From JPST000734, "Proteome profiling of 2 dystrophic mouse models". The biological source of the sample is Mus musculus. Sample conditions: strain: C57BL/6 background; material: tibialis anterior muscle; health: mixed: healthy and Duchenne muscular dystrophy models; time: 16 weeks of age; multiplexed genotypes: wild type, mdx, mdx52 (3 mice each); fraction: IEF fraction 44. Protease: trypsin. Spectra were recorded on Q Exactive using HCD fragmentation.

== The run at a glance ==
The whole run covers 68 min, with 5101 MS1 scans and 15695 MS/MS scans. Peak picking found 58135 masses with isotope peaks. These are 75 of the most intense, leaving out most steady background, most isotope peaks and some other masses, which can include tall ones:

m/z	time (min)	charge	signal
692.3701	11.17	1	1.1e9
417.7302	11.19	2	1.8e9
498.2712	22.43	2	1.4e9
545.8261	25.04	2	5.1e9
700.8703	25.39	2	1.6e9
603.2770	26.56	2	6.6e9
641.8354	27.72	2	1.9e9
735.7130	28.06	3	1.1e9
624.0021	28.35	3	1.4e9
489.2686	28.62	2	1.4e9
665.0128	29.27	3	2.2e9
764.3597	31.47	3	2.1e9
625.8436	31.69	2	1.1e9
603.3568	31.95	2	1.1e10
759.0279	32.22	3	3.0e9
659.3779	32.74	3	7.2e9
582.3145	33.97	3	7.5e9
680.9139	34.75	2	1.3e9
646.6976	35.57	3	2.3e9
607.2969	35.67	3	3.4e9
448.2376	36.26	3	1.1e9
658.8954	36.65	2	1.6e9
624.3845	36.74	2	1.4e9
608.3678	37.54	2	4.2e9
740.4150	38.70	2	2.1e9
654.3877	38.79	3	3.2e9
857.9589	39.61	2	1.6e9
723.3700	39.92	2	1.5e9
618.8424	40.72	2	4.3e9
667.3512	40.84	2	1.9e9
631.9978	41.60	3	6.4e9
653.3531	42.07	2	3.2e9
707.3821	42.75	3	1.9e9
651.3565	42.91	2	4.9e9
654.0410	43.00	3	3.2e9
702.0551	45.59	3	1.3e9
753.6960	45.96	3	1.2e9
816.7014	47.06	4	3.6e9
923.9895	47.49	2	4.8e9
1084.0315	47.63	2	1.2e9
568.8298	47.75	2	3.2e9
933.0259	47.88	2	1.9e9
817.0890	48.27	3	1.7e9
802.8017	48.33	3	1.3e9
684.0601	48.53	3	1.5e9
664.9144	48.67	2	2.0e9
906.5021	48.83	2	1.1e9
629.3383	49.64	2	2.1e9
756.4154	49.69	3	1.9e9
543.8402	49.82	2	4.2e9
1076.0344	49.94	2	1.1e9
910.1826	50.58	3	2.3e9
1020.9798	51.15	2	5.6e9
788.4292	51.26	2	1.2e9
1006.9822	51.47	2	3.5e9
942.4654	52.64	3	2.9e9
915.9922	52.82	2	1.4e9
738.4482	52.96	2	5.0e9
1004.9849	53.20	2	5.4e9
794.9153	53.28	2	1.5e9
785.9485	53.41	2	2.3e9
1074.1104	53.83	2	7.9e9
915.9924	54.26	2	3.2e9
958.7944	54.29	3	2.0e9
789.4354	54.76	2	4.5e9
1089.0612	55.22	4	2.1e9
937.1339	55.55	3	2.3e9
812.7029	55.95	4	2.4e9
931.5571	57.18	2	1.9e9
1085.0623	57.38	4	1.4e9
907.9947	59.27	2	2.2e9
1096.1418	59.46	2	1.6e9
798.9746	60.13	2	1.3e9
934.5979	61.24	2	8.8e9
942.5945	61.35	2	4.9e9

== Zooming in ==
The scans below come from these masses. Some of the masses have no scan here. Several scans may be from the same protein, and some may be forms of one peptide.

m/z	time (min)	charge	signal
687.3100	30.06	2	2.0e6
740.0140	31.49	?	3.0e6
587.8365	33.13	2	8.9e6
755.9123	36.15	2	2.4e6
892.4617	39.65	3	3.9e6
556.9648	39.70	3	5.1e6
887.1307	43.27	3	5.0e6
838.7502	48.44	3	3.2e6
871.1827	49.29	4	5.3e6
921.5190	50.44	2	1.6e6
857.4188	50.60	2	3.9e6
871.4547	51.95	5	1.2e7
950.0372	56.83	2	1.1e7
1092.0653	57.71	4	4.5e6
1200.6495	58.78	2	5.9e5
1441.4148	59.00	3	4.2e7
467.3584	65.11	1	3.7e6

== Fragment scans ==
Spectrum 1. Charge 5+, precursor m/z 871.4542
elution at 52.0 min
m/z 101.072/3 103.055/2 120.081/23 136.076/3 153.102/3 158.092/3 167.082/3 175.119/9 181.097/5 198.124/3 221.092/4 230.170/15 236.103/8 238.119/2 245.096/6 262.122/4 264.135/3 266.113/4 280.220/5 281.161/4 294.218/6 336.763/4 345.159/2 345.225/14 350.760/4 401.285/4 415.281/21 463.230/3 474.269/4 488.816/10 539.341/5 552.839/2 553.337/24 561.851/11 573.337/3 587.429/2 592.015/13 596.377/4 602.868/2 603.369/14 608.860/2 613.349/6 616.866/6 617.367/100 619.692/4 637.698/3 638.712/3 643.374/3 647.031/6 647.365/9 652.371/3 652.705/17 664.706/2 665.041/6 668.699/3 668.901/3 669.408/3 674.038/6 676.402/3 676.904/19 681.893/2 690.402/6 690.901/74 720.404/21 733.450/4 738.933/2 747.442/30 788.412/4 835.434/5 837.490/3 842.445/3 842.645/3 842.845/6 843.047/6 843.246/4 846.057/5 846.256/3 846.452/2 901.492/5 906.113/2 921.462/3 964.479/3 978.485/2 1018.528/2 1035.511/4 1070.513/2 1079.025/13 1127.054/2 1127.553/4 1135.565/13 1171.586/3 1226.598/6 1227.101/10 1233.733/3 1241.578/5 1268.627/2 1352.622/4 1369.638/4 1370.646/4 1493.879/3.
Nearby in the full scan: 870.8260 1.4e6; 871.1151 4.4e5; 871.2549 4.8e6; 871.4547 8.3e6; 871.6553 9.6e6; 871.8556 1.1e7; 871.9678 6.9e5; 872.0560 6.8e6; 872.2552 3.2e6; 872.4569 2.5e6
Best hit: [TMT6plex]-K[TMT6plex]IEFEQFLPM[Oxidation]M[Oxidation]QAISNNK[TMT6plex]DQGGYEDFVEGLR
How sure: high
Fragment ions: 617.37 is b6++; 690.90 is b7++; 747.44 is b8++; 553.34 is b5++; 120.08 is F immonium; 720.40 is y6; 415.28 is b3++; 230.17 is cleaved tag; 345.23 is y3; 1135.57 is y18++; 1079.03 is y17++; 488.82 is b4++; 1227.10 is y20-NH3++ isotope; 175.12 is y1; 1226.60 is y20-NH3++; 245.10 is int(PM[Oxidation]); 294.22 is b1++; 835.43 is y7; 1241.58 is y11; 1352.62 is y12-NH3; 1370.65 is y12 isotope; 1127.55 is y18-NH3++ isotope; 1369.64 is y12; 1035.51 is y16++; 350.76 is b2++; 474.27 is y4; 221.09 is int(GY); 964.48 is y8; 158.09 is y1-NH3; 136.08 is Y immonium; 101.07 is Q immonium; 1493.88 is b8; 1233.73 is b6; 921.46 is y14++; 573.34 is y5; 681.89 is b7-H2O++; 1070.51 is y17-NH3++; 1127.05 is y18-NH3++; 587.43 is b1; 978.49 is y15++; 738.93 is b8-NH3++

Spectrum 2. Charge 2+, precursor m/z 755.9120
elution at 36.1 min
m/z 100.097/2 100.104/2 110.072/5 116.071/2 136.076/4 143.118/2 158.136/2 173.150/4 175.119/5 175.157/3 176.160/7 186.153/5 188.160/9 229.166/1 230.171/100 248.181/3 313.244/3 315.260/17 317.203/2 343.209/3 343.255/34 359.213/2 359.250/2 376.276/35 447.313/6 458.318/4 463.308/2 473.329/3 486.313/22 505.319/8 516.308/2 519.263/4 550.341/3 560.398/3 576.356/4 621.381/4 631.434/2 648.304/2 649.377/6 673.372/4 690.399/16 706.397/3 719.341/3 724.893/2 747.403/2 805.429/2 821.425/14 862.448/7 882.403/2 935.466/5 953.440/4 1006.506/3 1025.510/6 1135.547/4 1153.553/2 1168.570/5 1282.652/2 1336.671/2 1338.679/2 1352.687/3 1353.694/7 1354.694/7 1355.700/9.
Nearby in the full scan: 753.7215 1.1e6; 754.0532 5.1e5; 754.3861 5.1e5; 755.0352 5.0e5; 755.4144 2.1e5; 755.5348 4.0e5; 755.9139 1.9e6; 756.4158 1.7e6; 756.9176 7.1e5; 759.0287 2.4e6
Best hit: [TMT6plex]-LE[Methyl]YGDNAEK[TMT6plex]
How sure: fairly high
Fragment ions: 230.17 is cleaved tag; 376.28 is y1; 343.26 is b1; 486.31 is b2; 315.26 is a1; 690.40 is y4; 821.43 is b5; 505.32 is y2; 862.45 is y6; 1025.51 is y7; 649.38 is b3; 935.47 is b6; 1168.57 is y8; 673.37 is y4-NH3; 1135.55 is b8; 458.32 is a2; 576.36 is y3; 621.38 is a3; 136.08 is Y immonium; 706.40 is b4; 1006.51 is b7; 747.40 is parent-NH3++; 805.43 is y5; 359.25 is y1-NH3

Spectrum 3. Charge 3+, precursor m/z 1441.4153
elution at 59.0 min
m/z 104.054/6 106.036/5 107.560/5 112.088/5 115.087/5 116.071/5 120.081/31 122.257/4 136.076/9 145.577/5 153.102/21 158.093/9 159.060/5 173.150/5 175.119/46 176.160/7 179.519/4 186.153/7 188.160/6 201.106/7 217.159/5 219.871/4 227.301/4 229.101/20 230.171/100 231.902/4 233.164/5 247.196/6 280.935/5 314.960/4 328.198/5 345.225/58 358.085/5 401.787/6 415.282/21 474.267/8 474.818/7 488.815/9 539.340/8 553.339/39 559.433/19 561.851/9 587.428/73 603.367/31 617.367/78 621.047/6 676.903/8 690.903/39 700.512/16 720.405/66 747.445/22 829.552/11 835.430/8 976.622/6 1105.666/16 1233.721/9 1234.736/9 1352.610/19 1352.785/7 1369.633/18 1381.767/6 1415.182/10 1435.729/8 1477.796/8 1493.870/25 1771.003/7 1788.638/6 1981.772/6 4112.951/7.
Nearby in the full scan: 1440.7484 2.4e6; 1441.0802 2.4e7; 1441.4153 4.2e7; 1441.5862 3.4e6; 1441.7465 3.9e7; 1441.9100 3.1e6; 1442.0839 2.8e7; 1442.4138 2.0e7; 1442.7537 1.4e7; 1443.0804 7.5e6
Best hit: [TMT6plex]-K[TMT6plex]IEFEQFLPMMQAISNNK[TMT6plex]DQGGYEDFVEGLR at M+1
How sure: low
Could also be: [TMT6plex]-K[TMT6plex]IEFEQFLPMMQAISN[Deamidated]NK[TMT6plex]DQGGYEDFVEGLR (very low); [TMT6plex]-K[TMT6plex]IEFEQFLPMMQAISNN[Deamidated]K[TMT6plex]DQGGYEDFVEGLR (very low); [TMT6plex]-K[TMT6plex]IEFEQFLPMMQ[Deamidated]AISNNK[TMT6plex]DQGGYEDFVEGLR (very low)
Fragment ions, assuming the first: 230.17 is cleaved tag; 617.37 is b6++; 587.43 is b1; 720.41 is y6; 345.23 is y3; 175.12 is y1; 553.34 is b5++; 690.90 is b7++; 120.08 is F immonium; 1493.87 is b8; 747.45 is b8++; 415.28 is b3++; 229.10 is int(PM); 559.43 is a1; 1352.61 is y12-NH3; 1369.63 is y12; 1105.67 is b5; 700.51 is b2; 829.55 is b3; 136.08 is Y immonium; 1233.72 is b6; 488.82 is b4++; 158.09 is y1-NH3; 474.27 is y4; 835.43 is y7; 201.11 is int(PM-CO); 976.62 is b4; 104.05 is M immonium; 328.20 is y3-NH3; 112.09 is R-NH3 immonium

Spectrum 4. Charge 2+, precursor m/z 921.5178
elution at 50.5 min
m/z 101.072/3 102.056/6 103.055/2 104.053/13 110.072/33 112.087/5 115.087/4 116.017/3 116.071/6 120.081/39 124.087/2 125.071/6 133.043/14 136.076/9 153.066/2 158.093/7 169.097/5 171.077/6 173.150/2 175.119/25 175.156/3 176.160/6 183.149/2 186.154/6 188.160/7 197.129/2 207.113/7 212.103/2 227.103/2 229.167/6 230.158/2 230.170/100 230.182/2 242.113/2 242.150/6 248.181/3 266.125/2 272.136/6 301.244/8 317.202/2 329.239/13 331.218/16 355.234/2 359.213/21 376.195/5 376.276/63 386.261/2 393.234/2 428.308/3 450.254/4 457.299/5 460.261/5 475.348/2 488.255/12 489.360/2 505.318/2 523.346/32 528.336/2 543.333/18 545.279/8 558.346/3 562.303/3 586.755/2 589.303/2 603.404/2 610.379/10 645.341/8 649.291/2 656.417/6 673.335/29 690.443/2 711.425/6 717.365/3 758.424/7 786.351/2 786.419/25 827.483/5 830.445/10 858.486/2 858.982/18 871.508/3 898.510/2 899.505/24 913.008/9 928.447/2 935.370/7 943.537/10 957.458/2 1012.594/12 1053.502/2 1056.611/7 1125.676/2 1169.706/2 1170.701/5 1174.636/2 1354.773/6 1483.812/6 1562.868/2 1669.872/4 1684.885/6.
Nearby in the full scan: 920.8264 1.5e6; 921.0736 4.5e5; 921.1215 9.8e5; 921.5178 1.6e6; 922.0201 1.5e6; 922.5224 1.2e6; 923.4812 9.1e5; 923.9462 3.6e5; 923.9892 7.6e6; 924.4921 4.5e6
Best hit: [TMT6plex]-EEGQLILLQNVSNR
How sure: high
Fragment ions: 230.17 is cleaved tag; 673.34 is b4; 786.42 is b5; 175.12 is y1; 899.51 is b6; 359.21 is b1; 331.22 is a1; 1012.59 is b7; 488.26 is b2; 943.54 is y8; 830.45 is y7; 913.01 is parent-NH3++; 645.34 is a4; 545.28 is b3; 158.09 is y1-NH3; 1056.61 is y9; 758.42 is a5; 102.06 is E immonium; 1483.81 is y13; 1354.77 is y12; 272.14 is y2-NH3; 460.26 is a2; 376.20 is y3; 112.09 is R-NH3 immonium; 871.51 is a6; 717.37 is y6; 101.07 is Q immonium; 1125.68 is b8; 589.30 is y5; 1169.71 is y10; 355.23 is int(QLI)

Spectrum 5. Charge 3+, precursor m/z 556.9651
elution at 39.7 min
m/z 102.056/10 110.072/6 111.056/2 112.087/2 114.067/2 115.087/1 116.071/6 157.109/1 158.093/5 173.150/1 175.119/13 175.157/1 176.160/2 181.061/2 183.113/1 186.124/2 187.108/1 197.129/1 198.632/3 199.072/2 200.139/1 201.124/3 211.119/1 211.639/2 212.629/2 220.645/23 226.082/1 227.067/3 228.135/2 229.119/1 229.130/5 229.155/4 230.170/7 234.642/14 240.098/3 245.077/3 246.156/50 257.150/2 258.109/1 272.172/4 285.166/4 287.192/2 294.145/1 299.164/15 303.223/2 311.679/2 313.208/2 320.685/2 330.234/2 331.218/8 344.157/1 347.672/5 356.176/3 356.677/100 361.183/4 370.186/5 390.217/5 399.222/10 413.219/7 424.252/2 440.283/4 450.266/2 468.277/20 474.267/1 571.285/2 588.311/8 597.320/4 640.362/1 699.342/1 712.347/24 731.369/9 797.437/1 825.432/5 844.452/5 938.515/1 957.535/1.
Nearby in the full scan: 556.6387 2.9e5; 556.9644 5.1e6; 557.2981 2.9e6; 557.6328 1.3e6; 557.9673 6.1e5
Best hit: [TMT6plex]-THEDILE[Methyl]NLDAR
How sure: fairly high
Fragment ions: 356.68 is b4++; 246.16 is y2; 712.35 is b4; 468.28 is b2; 299.16 is b3++; 234.64 is b2++; 175.12 is y1; 102.06 is E immonium; 731.37 is y6; 331.22 is b1; 588.31 is y5; 413.22 is b5++; 230.17 is cleaved tag; 110.07 is H immonium; 347.67 is b4-H2O++; 844.45 is y7; 825.43 is b5; 158.09 is y1-NH3; 229.13 is y2-NH3; 597.32 is b3; 440.28 is a2; 361.18 is y3; 229.16 is int(LE[Methyl]-CO); 201.12 is int(DI-CO); 227.07 is int(ED-H2O); 245.08 is int(ED); 240.10 is int(E[Methyl]N-H2O); 303.22 is a1; 450.27 is b2-H2O; 571.29 is y5-NH3; 257.15 is int(LE[Methyl]); 228.14 is int(NL); 112.09 is R-NH3 immonium; 474.27 is y4; 258.11 is int(E[Methyl]N); 157.11 is y1-H2O; 344.16 is y3-NH3; 938.52 is b6; 229.12 is int(DI); 200.14 is int(NL-CO); 957.54 is y8; 797.44 is a5

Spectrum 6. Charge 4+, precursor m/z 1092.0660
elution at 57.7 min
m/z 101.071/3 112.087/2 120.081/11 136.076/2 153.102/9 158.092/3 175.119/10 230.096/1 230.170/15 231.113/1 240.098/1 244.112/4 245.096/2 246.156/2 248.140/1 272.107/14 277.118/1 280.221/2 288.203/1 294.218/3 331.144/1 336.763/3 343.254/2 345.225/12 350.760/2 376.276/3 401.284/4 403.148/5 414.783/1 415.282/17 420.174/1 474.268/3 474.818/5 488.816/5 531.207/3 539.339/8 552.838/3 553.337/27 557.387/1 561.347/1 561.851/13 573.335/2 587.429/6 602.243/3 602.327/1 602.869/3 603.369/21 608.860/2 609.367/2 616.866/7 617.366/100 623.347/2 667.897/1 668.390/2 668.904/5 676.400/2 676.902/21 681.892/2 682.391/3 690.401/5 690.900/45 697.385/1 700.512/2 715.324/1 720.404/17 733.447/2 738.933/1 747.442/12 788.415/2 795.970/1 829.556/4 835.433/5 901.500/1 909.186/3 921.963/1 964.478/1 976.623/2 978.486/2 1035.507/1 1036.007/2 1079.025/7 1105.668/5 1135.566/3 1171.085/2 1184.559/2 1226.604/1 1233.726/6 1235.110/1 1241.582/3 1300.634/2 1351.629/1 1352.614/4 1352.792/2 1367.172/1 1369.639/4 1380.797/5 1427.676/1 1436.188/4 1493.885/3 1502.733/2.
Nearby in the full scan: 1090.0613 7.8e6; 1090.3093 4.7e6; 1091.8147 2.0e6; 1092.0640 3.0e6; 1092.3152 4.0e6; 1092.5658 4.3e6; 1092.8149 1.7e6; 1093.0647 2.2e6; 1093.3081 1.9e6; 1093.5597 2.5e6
Relative to scan 1, this peptide measures about 12.00 Da heavier. Shared peaks include scan 1's b8, b8++, y1, y3, y4, y5, y6 and y7.
Best hit: [TMT6plex]-K[TMT6plex]IEFEQFLPM[Oxidation]MQAISNNK[TMT6plex]D[Methyl]QGGYE[Methyl]DFVEGLR
How sure: fairly high
Fragment ions: 617.37 is b6++; 690.90 is b7++; 553.34 is b5++; 415.28 is b3++; 720.40 is y6; 230.17 is cleaved tag; 747.44 is b8++; 345.23 is y3; 120.08 is F immonium; 175.12 is y1; 587.43 is b1; 1233.73 is b6; 1380.80 is b7; 488.82 is b4++; 1105.67 is b5; 835.43 is y7; 829.56 is b3; 1493.89 is b8; 294.22 is b1++; 101.07 is Q immonium; 474.27 is y4; 158.09 is y1-NH3; 682.39 is b7-NH3++; 976.62 is b4; 609.37 is b6-NH3++ isotope; 350.76 is b2++; 608.86 is b6-NH3++; 1352.79 is a7; 573.34 is y5; 700.51 is b2; 681.89 is b7-H2O++; 245.10 is int(PM[Oxidation]); 978.49 is y8; 112.09 is R-NH3 immonium; 136.08 is Y immonium; 738.93 is b8-NH3++; 288.20 is y2; 277.12 is int(EF); 795.97 is b9++; 331.14 is int(MQA)

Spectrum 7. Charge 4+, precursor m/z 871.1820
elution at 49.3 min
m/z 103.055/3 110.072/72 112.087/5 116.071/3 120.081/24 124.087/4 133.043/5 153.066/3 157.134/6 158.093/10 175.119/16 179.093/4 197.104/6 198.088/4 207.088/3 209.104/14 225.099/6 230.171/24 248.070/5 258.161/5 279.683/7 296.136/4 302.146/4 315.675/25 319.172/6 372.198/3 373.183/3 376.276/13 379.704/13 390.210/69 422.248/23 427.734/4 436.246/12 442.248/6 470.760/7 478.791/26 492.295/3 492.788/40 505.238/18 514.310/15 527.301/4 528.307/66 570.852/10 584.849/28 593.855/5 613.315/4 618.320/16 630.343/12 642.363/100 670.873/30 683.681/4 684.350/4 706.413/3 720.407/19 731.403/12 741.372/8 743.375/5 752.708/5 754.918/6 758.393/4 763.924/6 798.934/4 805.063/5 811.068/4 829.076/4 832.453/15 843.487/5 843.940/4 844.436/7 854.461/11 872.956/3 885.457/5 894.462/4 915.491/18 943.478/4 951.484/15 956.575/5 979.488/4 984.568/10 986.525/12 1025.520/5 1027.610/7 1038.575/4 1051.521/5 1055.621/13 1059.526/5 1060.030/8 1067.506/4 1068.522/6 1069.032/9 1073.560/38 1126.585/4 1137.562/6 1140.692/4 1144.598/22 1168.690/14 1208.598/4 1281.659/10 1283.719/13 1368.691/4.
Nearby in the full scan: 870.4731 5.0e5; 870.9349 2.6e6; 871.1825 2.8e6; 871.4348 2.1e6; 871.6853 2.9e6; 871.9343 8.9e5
Best hit: [TMT6plex]-ERDQLLAIN[Deamidated]GVSC[Carbamidomethyl]TNFSHASAM[Oxidation]TLIDASGR at M+1
How sure: fairly high
Fragment ions: 642.36 is b9++; 110.07 is H immonium; 390.21 is y4; 528.31 is b7++; 492.79 is b6++; 1073.56 is y11-CH4SO; 670.87 is b10++; 584.85 is b8++; 315.68 is b3++; 230.17 is cleaved tag; 120.08 is F immonium; 1144.60 is y12-CH4SO; 720.41 is b11++; 915.49 is y9-CH4SO; 505.24 is y5; 175.12 is y1; 618.32 is y6; 832.45 is y8; 951.48 is b15++; 209.10 is int(HA); 1168.69 is b8; 379.70 is b4++; 1283.72 is b9; 630.34 is b3; 731.40 is y7; 436.25 is b5++; 986.53 is y10-CH4SO; 854.46 is b5-NH3; 1281.66 is y13-CH4SO; 158.09 is y1-NH3; 984.57 is b6; 741.37 is b4-NH3; 1060.03 is b17-NH3++; 844.44 is b13++ isotope; 754.92 is b12-H2O++; 197.10 is int(SH-CO); 319.17 is y3; 763.92 is b12++; 1137.56 is y11; 225.10 is int(SH); 248.07 is int(SC[Carbamidomethyl]); 956.58 is a6; 258.16 is b2++; 885.46 is b14-H2O++; 112.09 is R-NH3 immonium; 1059.53 is b17-H2O++; 133.04 is C(cam) immonium; 296.14 is int(SHA); 843.94 is b13++; 1140.69 is a8; 1208.60 is y12; 894.46 is b14++; 1038.58 is b7-NH3; 1368.69 is y14-CH4SO; 613.32 is b3-NH3; 811.07 is b20+++; 427.73 is b5-NH3++; 979.49 is y9; 302.15 is y3-NH3; 373.18 is y4-NH3; 207.09 is int(SH-H2O); 372.20 is y4-H2O

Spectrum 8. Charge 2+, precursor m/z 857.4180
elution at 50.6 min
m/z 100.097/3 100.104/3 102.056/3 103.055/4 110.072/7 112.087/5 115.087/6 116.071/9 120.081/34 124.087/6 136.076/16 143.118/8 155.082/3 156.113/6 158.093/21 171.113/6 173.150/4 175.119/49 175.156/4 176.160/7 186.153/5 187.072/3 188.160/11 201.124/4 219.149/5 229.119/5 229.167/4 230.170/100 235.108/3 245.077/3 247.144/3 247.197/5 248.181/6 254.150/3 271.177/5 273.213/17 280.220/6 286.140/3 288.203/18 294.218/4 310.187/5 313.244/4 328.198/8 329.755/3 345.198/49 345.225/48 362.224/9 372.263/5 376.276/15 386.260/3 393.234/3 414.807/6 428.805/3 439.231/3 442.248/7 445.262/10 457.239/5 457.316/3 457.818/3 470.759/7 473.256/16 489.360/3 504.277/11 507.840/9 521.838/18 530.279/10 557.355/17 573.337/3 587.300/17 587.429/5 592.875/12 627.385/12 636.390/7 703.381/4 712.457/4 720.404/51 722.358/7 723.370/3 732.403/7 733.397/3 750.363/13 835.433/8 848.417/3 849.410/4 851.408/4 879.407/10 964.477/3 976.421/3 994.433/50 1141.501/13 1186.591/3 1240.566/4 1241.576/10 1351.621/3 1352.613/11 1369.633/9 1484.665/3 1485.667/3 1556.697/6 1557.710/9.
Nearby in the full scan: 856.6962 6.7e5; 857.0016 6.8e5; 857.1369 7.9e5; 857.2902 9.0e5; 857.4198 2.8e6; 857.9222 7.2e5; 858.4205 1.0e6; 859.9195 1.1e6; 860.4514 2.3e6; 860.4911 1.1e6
Against scan 1, the neutral mass is about 2639.41 Da lighter. Recurring here: scan 1's y1, y3, y5, y6, y7, y8 and y11.
Best hit: [TMT6plex]-DQGGYEDFVEGLR
How sure: high
Fragment ions: 230.17 is cleaved tag; 720.40 is y6; 994.43 is b7; 175.12 is y1; 345.20 is b1; 345.23 is y3; 120.08 is F immonium; 158.09 is y1-NH3; 288.20 is y2; 587.30 is b4; 136.08 is Y immonium; 473.26 is b2; 750.36 is b5; 1141.50 is b8; 1352.61 is y12-NH3; 530.28 is b3; 879.41 is b6; 445.26 is a2; 1241.58 is y11; 328.20 is y3-NH3; 835.43 is y7; 143.12 is int(GL-CO); 171.11 is int(GL); 112.09 is R-NH3 immonium; 219.15 is int(FV-CO); 229.12 is int(VE); 271.18 is y2-NH3; 457.24 is y4-NH3; 1240.57 is b9; 201.12 is int(VE-CO); 851.41 is a6; 703.38 is y6-NH3; 245.08 is int(ED); 573.34 is y5; 247.14 is int(FV); 286.14 is int(VEG); 848.42 is parent-H2O++; 102.06 is E immonium; 187.07 is int(EG); 964.48 is y8; 976.42 is b7-H2O

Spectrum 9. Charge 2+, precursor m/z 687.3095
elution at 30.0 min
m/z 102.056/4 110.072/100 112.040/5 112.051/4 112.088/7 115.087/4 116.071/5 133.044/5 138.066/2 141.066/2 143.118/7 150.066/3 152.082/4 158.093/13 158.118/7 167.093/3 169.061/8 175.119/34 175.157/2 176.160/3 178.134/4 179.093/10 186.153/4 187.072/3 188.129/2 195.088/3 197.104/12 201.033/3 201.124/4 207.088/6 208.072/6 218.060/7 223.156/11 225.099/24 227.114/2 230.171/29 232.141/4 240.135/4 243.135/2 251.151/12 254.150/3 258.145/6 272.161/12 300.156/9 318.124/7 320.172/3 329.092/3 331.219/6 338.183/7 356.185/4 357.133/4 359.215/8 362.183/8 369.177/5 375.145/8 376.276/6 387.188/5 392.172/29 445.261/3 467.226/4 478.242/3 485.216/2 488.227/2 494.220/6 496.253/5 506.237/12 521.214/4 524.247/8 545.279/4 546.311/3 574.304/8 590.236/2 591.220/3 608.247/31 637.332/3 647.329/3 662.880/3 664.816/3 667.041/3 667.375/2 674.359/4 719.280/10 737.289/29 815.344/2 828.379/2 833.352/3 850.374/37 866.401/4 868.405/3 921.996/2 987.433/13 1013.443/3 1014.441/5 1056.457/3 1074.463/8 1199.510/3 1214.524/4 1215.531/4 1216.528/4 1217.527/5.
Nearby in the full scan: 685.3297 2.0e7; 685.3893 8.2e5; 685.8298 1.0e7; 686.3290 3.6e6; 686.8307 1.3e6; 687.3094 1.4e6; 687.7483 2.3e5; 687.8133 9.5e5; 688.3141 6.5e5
Best hit: [Acetyl]-SGLSHLESEGC[Carbamidomethyl]R
How sure: high
Fragment ions: 110.07 is H immonium; 850.37 is y7; 175.12 is y1; 608.25 is y5; 392.17 is y3; 737.29 is y6; 225.10 is int(SH); 158.09 is y1-NH3; 987.43 is y8; 197.10 is int(SH-CO); 506.24 is b5-H2O; 251.15 is int(HL); 272.16 is a3; 223.16 is int(HL-CO); 719.28 is y6-H2O; 300.16 is b3; 524.25 is b5; 375.15 is y3-NH3; 1074.46 is y9; 169.06 is b2-H2O; 112.09 is R-NH3 immonium; 338.18 is int(LSH); 218.06 is int(GC[Carbamidomethyl]); 318.12 is y2-NH3; 494.22 is y8++; 207.09 is int(SH-H2O); 258.15 is int(GLS); 387.19 is b4; 496.25 is a5; 369.18 is b4-H2O; 133.04 is C(cam) immonium; 240.14 is int(GLS-H2O); 201.12 is int(LS); 467.23 is int(SHLE); 102.06 is a1; 521.21 is y4; 637.33 is b6; 591.22 is y5-NH3; 320.17 is int(LSH-H2O); 1056.46 is y9-H2O; 1199.51 is b11; 187.07 is b2; 833.35 is y7-NH3; 590.24 is y5-H2O; 485.22 is y8-H2O++; 243.14 is int(LE)

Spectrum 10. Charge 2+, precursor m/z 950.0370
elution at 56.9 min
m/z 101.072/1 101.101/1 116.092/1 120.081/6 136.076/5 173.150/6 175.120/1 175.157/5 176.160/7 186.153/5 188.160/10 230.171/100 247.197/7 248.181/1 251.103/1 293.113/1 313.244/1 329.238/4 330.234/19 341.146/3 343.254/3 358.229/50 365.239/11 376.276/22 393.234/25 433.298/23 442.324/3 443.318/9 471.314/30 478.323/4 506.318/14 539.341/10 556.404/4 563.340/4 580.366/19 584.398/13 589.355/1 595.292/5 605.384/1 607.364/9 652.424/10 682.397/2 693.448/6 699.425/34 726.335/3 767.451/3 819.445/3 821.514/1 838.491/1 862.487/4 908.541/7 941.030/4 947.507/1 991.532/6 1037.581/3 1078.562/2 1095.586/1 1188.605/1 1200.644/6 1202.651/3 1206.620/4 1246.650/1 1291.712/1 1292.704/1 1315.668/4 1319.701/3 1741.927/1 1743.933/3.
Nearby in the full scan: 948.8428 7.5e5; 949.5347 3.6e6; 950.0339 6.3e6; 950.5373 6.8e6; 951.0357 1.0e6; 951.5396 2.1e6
Best hit: [TMT6plex]-QLIDYESQLFGK[TMT6plex]
How sure: high
Fragment ions: 230.17 is cleaved tag; 358.23 is b1; 699.43 is b4; 471.31 is b2; 433.30 is y2; 376.28 is y1; 330.23 is a1; 580.37 is y3; 584.40 is b3; 443.32 is a2; 908.54 is y6; 991.53 is b6; 693.45 is y4; 1200.64 is y8; 120.08 is F immonium; 136.08 is Y immonium; 1315.67 is y9; 1206.62 is b8; 556.40 is a3; 941.03 is parent-H2O++; 862.49 is b5; 563.34 is y3-NH3; 1037.58 is y7; 1319.70 is b9; 682.40 is b4-NH3; 1078.56 is b7; 101.07 is Q immonium; 1188.61 is b8-H2O; 1291.71 is a9; 293.11 is int(YE); 821.51 is y5

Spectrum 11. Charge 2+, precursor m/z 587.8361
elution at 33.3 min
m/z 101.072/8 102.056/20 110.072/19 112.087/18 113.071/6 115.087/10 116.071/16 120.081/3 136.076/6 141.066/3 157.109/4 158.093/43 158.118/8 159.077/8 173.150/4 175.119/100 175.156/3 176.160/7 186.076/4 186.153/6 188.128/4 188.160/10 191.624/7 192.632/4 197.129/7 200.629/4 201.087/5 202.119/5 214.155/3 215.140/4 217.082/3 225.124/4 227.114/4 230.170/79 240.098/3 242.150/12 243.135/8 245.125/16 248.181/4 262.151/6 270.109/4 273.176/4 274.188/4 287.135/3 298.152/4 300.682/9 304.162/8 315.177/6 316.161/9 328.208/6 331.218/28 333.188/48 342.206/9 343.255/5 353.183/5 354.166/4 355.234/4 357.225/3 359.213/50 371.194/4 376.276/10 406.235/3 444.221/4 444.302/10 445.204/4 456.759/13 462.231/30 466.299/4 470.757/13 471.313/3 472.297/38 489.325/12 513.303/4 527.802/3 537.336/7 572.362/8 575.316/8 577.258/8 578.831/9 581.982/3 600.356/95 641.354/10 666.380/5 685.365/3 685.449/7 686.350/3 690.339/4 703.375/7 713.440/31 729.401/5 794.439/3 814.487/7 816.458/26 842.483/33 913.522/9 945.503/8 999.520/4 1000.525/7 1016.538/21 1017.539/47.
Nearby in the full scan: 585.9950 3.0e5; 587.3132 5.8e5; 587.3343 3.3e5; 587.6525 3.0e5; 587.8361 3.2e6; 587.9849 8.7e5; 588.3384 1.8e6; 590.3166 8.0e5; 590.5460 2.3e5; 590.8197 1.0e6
Best hit: [TMT6plex]-ELQIEASR
How sure: high
Fragment ions: 175.12 is y1; 600.36 is b3; 230.17 is cleaved tag; 359.21 is b1; 333.19 is y3; 158.09 is y1-NH3; 472.30 is b2; 842.48 is b5; 713.44 is b4; 462.23 is y4; 331.22 is a1; 816.46 is y7; 102.06 is E immonium; 112.09 is R-NH3 immonium; 245.13 is y2-NH3; 242.15 is int(LQ); 444.30 is a2; 578.83 is parent-H2O++; 913.52 is b6; 316.16 is y3-NH3; 575.32 is y5; 572.36 is a3; 159.08 is int(AS); 101.07 is Q immonium; 243.14 is int(IE); 814.49 is a5; 703.38 is y6; 685.45 is a4; 262.15 is y2; 315.18 is y3-H2O; 201.09 is int(EA); 353.18 is int(QIE-H2O); 215.14 is int(IE-CO); 157.11 is y1-H2O; 371.19 is int(QIE); 225.12 is int(IE-H2O); 445.20 is y4-NH3; 444.22 is y4-H2O; 355.23 is int(LQI); 685.37 is y6-H2O; 686.35 is y6-NH3; 141.07 is int(AS-H2O); 214.16 is int(LQ-CO)

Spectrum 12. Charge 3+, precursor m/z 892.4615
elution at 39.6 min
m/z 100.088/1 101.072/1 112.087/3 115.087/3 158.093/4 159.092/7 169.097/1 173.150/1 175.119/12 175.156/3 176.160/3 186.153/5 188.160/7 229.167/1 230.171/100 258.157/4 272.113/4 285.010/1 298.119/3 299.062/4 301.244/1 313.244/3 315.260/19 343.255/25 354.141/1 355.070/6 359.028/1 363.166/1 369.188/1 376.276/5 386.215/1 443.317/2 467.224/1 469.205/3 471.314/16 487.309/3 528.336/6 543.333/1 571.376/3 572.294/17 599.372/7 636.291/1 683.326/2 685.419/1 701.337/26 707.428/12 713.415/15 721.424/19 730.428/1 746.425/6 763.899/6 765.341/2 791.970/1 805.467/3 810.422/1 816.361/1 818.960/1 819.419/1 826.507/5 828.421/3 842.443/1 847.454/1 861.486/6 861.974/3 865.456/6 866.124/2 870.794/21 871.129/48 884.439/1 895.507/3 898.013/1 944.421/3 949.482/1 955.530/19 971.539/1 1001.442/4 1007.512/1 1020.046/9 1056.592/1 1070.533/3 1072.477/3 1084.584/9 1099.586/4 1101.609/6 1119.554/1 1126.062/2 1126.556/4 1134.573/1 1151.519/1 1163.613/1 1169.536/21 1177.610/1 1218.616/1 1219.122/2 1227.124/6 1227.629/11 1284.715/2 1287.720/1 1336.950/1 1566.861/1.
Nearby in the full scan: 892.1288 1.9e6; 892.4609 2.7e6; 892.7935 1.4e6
Best hit: [TMT6plex]-IQGANLEEK[TMT6plex]PAGGADEWQM[Oxidation]R at M+1
How sure: medium
Could also be: [TMT6plex]-IQGANLEEK[TMT6plex]PAGGADEW[Oxidation]QMR at M+1 (very low)
Fragment ions, assuming the first: 230.17 is cleaved tag; 871.13 is parent-CH4SO+++ isotope; 701.34 is y5-CH4SO; 343.26 is b1; 870.79 is parent-CH4SO+++; 1169.54 is y11-CH4SO; 315.26 is a1; 721.42 is b9++; 572.29 is y4-CH4SO; 471.31 is b2; 713.42 is b5; 175.12 is y1; 1020.05 is b16++; 1084.58 is b8; 599.37 is b4; 159.09 is W immonium; 528.34 is b3; 826.51 is b6; 158.09 is y1-NH3; 258.16 is y2-CH4SO; 1001.44 is y9-CH4SO; 805.47 is b11++; 1072.48 is y10-CH4SO; 469.21 is int(PAGGAD); 112.09 is R-NH3 immonium; 571.38 is a4; 944.42 is y8-CH4SO; 765.34 is y5; 443.32 is a2; 1056.59 is a8; 816.36 is y6-CH4SO; 101.07 is Q immonium; 386.22 is y3-CH4SO; 685.42 is a5; 636.29 is y4; 898.01 is b14++

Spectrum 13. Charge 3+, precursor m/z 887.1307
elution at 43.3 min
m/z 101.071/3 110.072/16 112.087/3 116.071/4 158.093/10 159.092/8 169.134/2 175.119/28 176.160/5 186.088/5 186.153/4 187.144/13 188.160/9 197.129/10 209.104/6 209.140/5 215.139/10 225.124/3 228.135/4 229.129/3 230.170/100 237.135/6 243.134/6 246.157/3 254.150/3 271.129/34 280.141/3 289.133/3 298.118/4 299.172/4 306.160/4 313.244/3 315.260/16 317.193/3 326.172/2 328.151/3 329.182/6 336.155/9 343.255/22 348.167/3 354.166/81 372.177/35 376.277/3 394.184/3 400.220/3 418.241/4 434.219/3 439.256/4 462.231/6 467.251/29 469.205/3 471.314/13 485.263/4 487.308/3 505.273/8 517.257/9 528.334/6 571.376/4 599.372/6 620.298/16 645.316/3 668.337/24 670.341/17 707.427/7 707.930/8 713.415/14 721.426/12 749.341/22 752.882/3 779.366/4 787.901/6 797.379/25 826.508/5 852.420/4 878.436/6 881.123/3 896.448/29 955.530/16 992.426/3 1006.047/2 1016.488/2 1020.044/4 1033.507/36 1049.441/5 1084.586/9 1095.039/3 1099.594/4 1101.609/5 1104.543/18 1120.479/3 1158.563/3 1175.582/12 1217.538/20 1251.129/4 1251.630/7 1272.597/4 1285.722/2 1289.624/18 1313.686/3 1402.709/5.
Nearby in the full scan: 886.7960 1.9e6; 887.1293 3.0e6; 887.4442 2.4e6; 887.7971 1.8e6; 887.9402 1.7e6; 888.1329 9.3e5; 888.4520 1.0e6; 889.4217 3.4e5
Best hit: [TMT6plex]-IQGANLEEK[TMT6plex]PAGGADEWQMR at M+1
How sure: high
Fragment ions: 230.17 is cleaved tag; 354.17 is int(LEE-H2O); 372.18 is int(LEE); 175.12 is y1; 343.26 is b1; 749.34 is y5; 1217.54 is y11; 620.30 is y4; 315.26 is a1; 713.42 is b5; 471.31 is b2; 721.43 is b9++; 158.09 is y1-NH3; 1084.59 is b8; 159.09 is W immonium; 528.33 is b3; 787.90 is y12++; 599.37 is b4; 186.09 is int(AGG); 1049.44 is y9; 1020.04 is b16++; 306.16 is y2; 571.38 is a4; 852.42 is y13++; 299.17 is int(ANL); 1120.48 is y10; 881.12 is parent-NH3+++; 992.43 is y8; 289.13 is y2-NH3; 112.09 is R-NH3 immonium; 101.07 is Q immonium; 469.21 is int(PAGGAD); 1158.56 is y19++; 434.22 is y3

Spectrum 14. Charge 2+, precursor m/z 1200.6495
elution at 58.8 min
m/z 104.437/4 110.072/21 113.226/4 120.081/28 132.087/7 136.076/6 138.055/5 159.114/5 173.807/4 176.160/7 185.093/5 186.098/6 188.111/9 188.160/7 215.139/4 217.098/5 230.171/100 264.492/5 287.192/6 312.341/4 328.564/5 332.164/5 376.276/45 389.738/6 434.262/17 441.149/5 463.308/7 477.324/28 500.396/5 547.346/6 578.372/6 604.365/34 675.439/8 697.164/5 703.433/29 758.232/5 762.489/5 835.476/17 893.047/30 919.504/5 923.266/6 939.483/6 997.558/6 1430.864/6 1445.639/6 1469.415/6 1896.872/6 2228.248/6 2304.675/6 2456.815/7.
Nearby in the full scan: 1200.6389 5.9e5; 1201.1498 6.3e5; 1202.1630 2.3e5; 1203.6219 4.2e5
Best hit: [TMT6plex]-GFLGVMPAYSAAEDALTTK[TMT6plex]
How sure: high
Fragment ions: 230.17 is cleaved tag; 376.28 is y1; 604.37 is b4; 703.43 is b5; 120.08 is F immonium; 477.32 is y2; 434.26 is b2; 675.44 is a5; 547.35 is b3; 578.37 is y3; 136.08 is Y immonium; 287.19 is b1; 762.49 is y5; 332.16 is int(PAY)

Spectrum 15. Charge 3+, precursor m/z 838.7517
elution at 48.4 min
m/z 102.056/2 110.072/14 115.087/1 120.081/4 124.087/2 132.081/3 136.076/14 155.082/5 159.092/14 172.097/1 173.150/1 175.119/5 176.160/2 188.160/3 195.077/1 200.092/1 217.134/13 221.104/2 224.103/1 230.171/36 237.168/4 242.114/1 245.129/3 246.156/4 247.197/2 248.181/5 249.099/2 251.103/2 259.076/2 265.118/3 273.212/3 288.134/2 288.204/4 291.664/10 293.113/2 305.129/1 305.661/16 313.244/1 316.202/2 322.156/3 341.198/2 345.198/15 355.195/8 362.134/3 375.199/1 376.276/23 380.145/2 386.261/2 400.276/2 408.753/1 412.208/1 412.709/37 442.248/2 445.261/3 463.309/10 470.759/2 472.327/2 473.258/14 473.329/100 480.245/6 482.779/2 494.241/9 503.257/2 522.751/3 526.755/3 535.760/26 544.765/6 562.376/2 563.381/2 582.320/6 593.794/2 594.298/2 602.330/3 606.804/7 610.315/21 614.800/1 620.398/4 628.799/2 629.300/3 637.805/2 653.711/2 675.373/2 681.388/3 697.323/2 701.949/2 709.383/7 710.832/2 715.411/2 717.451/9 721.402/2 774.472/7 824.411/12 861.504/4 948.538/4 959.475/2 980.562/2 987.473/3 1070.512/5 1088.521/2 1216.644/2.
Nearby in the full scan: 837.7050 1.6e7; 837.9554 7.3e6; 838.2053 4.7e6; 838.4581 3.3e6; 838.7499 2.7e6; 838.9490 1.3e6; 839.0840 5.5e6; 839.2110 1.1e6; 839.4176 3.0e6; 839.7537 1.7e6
Best hit: [TMT6plex]-DQHVDYTWYESSGPFPK[TMT6plex]
How sure: high
Fragment ions: 473.33 is y2; 412.71 is b5++; 230.17 is cleaved tag; 535.76 is b7-H2O++; 376.28 is y1; 610.32 is b3; 305.66 is b3++; 345.20 is b1; 159.09 is W immonium; 473.26 is b2; 136.08 is Y immonium; 110.07 is H immonium; 217.13 is int(PF-CO); 824.41 is b5; 717.45 is y4; 494.24 is b6++; 355.20 is b4++; 709.38 is b4; 774.47 is y5; 544.77 is b7++; 582.32 is a3; 155.08 is int(GP); 1070.51 is b7-H2O; 120.08 is F immonium; 620.40 is y3; 237.17 is y2++; 948.54 is y7; 861.50 is y6; 245.13 is int(PF); 987.47 is b6; 445.26 is a2; 265.12 is int(YT); 681.39 is a4; 629.30 is b8-H2O++ isotope; 362.13 is int(DYT-H2O); 293.11 is int(YE); 288.13 is int(TW); 1088.52 is b7; 637.81 is b8++; 628.80 is b8-H2O++; 102.06 is E immonium; 959.48 is a6; 380.15 is int(DYT); 224.10 is int(SGP-H2O); 242.11 is int(SGP)

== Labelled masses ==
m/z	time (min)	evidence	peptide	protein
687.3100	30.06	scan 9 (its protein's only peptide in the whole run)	[Acetyl]-SGLSHLESEGC[Carbamidomethyl]R	Uncharacterized protein C3orf38 homolog (Q3TTL0) (rests on one peptide)
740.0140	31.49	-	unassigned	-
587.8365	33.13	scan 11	[TMT6plex]-ELQIEASR	Pcnt
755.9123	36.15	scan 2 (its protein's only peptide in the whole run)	[TMT6plex]-LE[Methyl]YGDNAEK[TMT6plex]	RTRAF (rests on one peptide)
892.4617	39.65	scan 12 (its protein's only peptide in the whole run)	[TMT6plex]-IQGANLEEK[TMT6plex]PAGGADEWQM[Oxidation]R at M+1 (site uncertain)	Myo18b (rests on one peptide)
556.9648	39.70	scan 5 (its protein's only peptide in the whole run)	[TMT6plex]-THEDILE[Methyl]NLDAR	Mpst (rests on one peptide)
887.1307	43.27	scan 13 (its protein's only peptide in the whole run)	[TMT6plex]-IQGANLEEK[TMT6plex]PAGGADEWQMR at M+1	Myo18b (rests on one peptide)
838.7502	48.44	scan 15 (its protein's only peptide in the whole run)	[TMT6plex]-DQHVDYTWYESSGPFPK[TMT6plex]	Cd48 (rests on one peptide)
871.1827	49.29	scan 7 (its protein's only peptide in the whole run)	[TMT6plex]-ERDQLLAIN[Deamidated]GVSC[Carbamidomethyl]TNFSHASAM[Oxidation]TLIDASGR at M+1	Synpo2l (rests on one peptide)
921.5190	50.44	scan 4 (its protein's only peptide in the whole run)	[TMT6plex]-EEGQLILLQNVSNR	Pla2g6 (rests on one peptide)
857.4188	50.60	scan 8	[TMT6plex]-DQGGYEDFVEGLR	Myl1
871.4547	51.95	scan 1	[TMT6plex]-K[TMT6plex]IEFEQFLPM[Oxidation]M[Oxidation]QAISNNK[TMT6plex]DQGGYEDFVEGLR	Myl1
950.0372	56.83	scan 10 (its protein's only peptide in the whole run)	[TMT6plex]-QLIDYESQLFGK[TMT6plex]	Dusp14 (rests on one peptide)
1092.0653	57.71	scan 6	[TMT6plex]-K[TMT6plex]IEFEQFLPM[Oxidation]MQAISNNK[TMT6plex]D[Methyl]QGGYE[Methyl]DFVEGLR	Myl1
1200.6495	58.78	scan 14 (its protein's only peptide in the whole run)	[TMT6plex]-GFLGVMPAYSAAEDALTTK[TMT6plex]	Crym (rests on one peptide)
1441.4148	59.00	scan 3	[TMT6plex]-K[TMT6plex]IEFEQFLPMMQAISNNK[TMT6plex]DQGGYEDFVEGLR at M+1 (uncertain)	Myl1
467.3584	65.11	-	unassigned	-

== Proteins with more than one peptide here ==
- Scans 1, 3, 6 and 8: 2 peptides of Myosin light chain 1/3, skeletal muscle isoform (Myl1, P05977). These scans cover residues 101-131 of its 188 residues.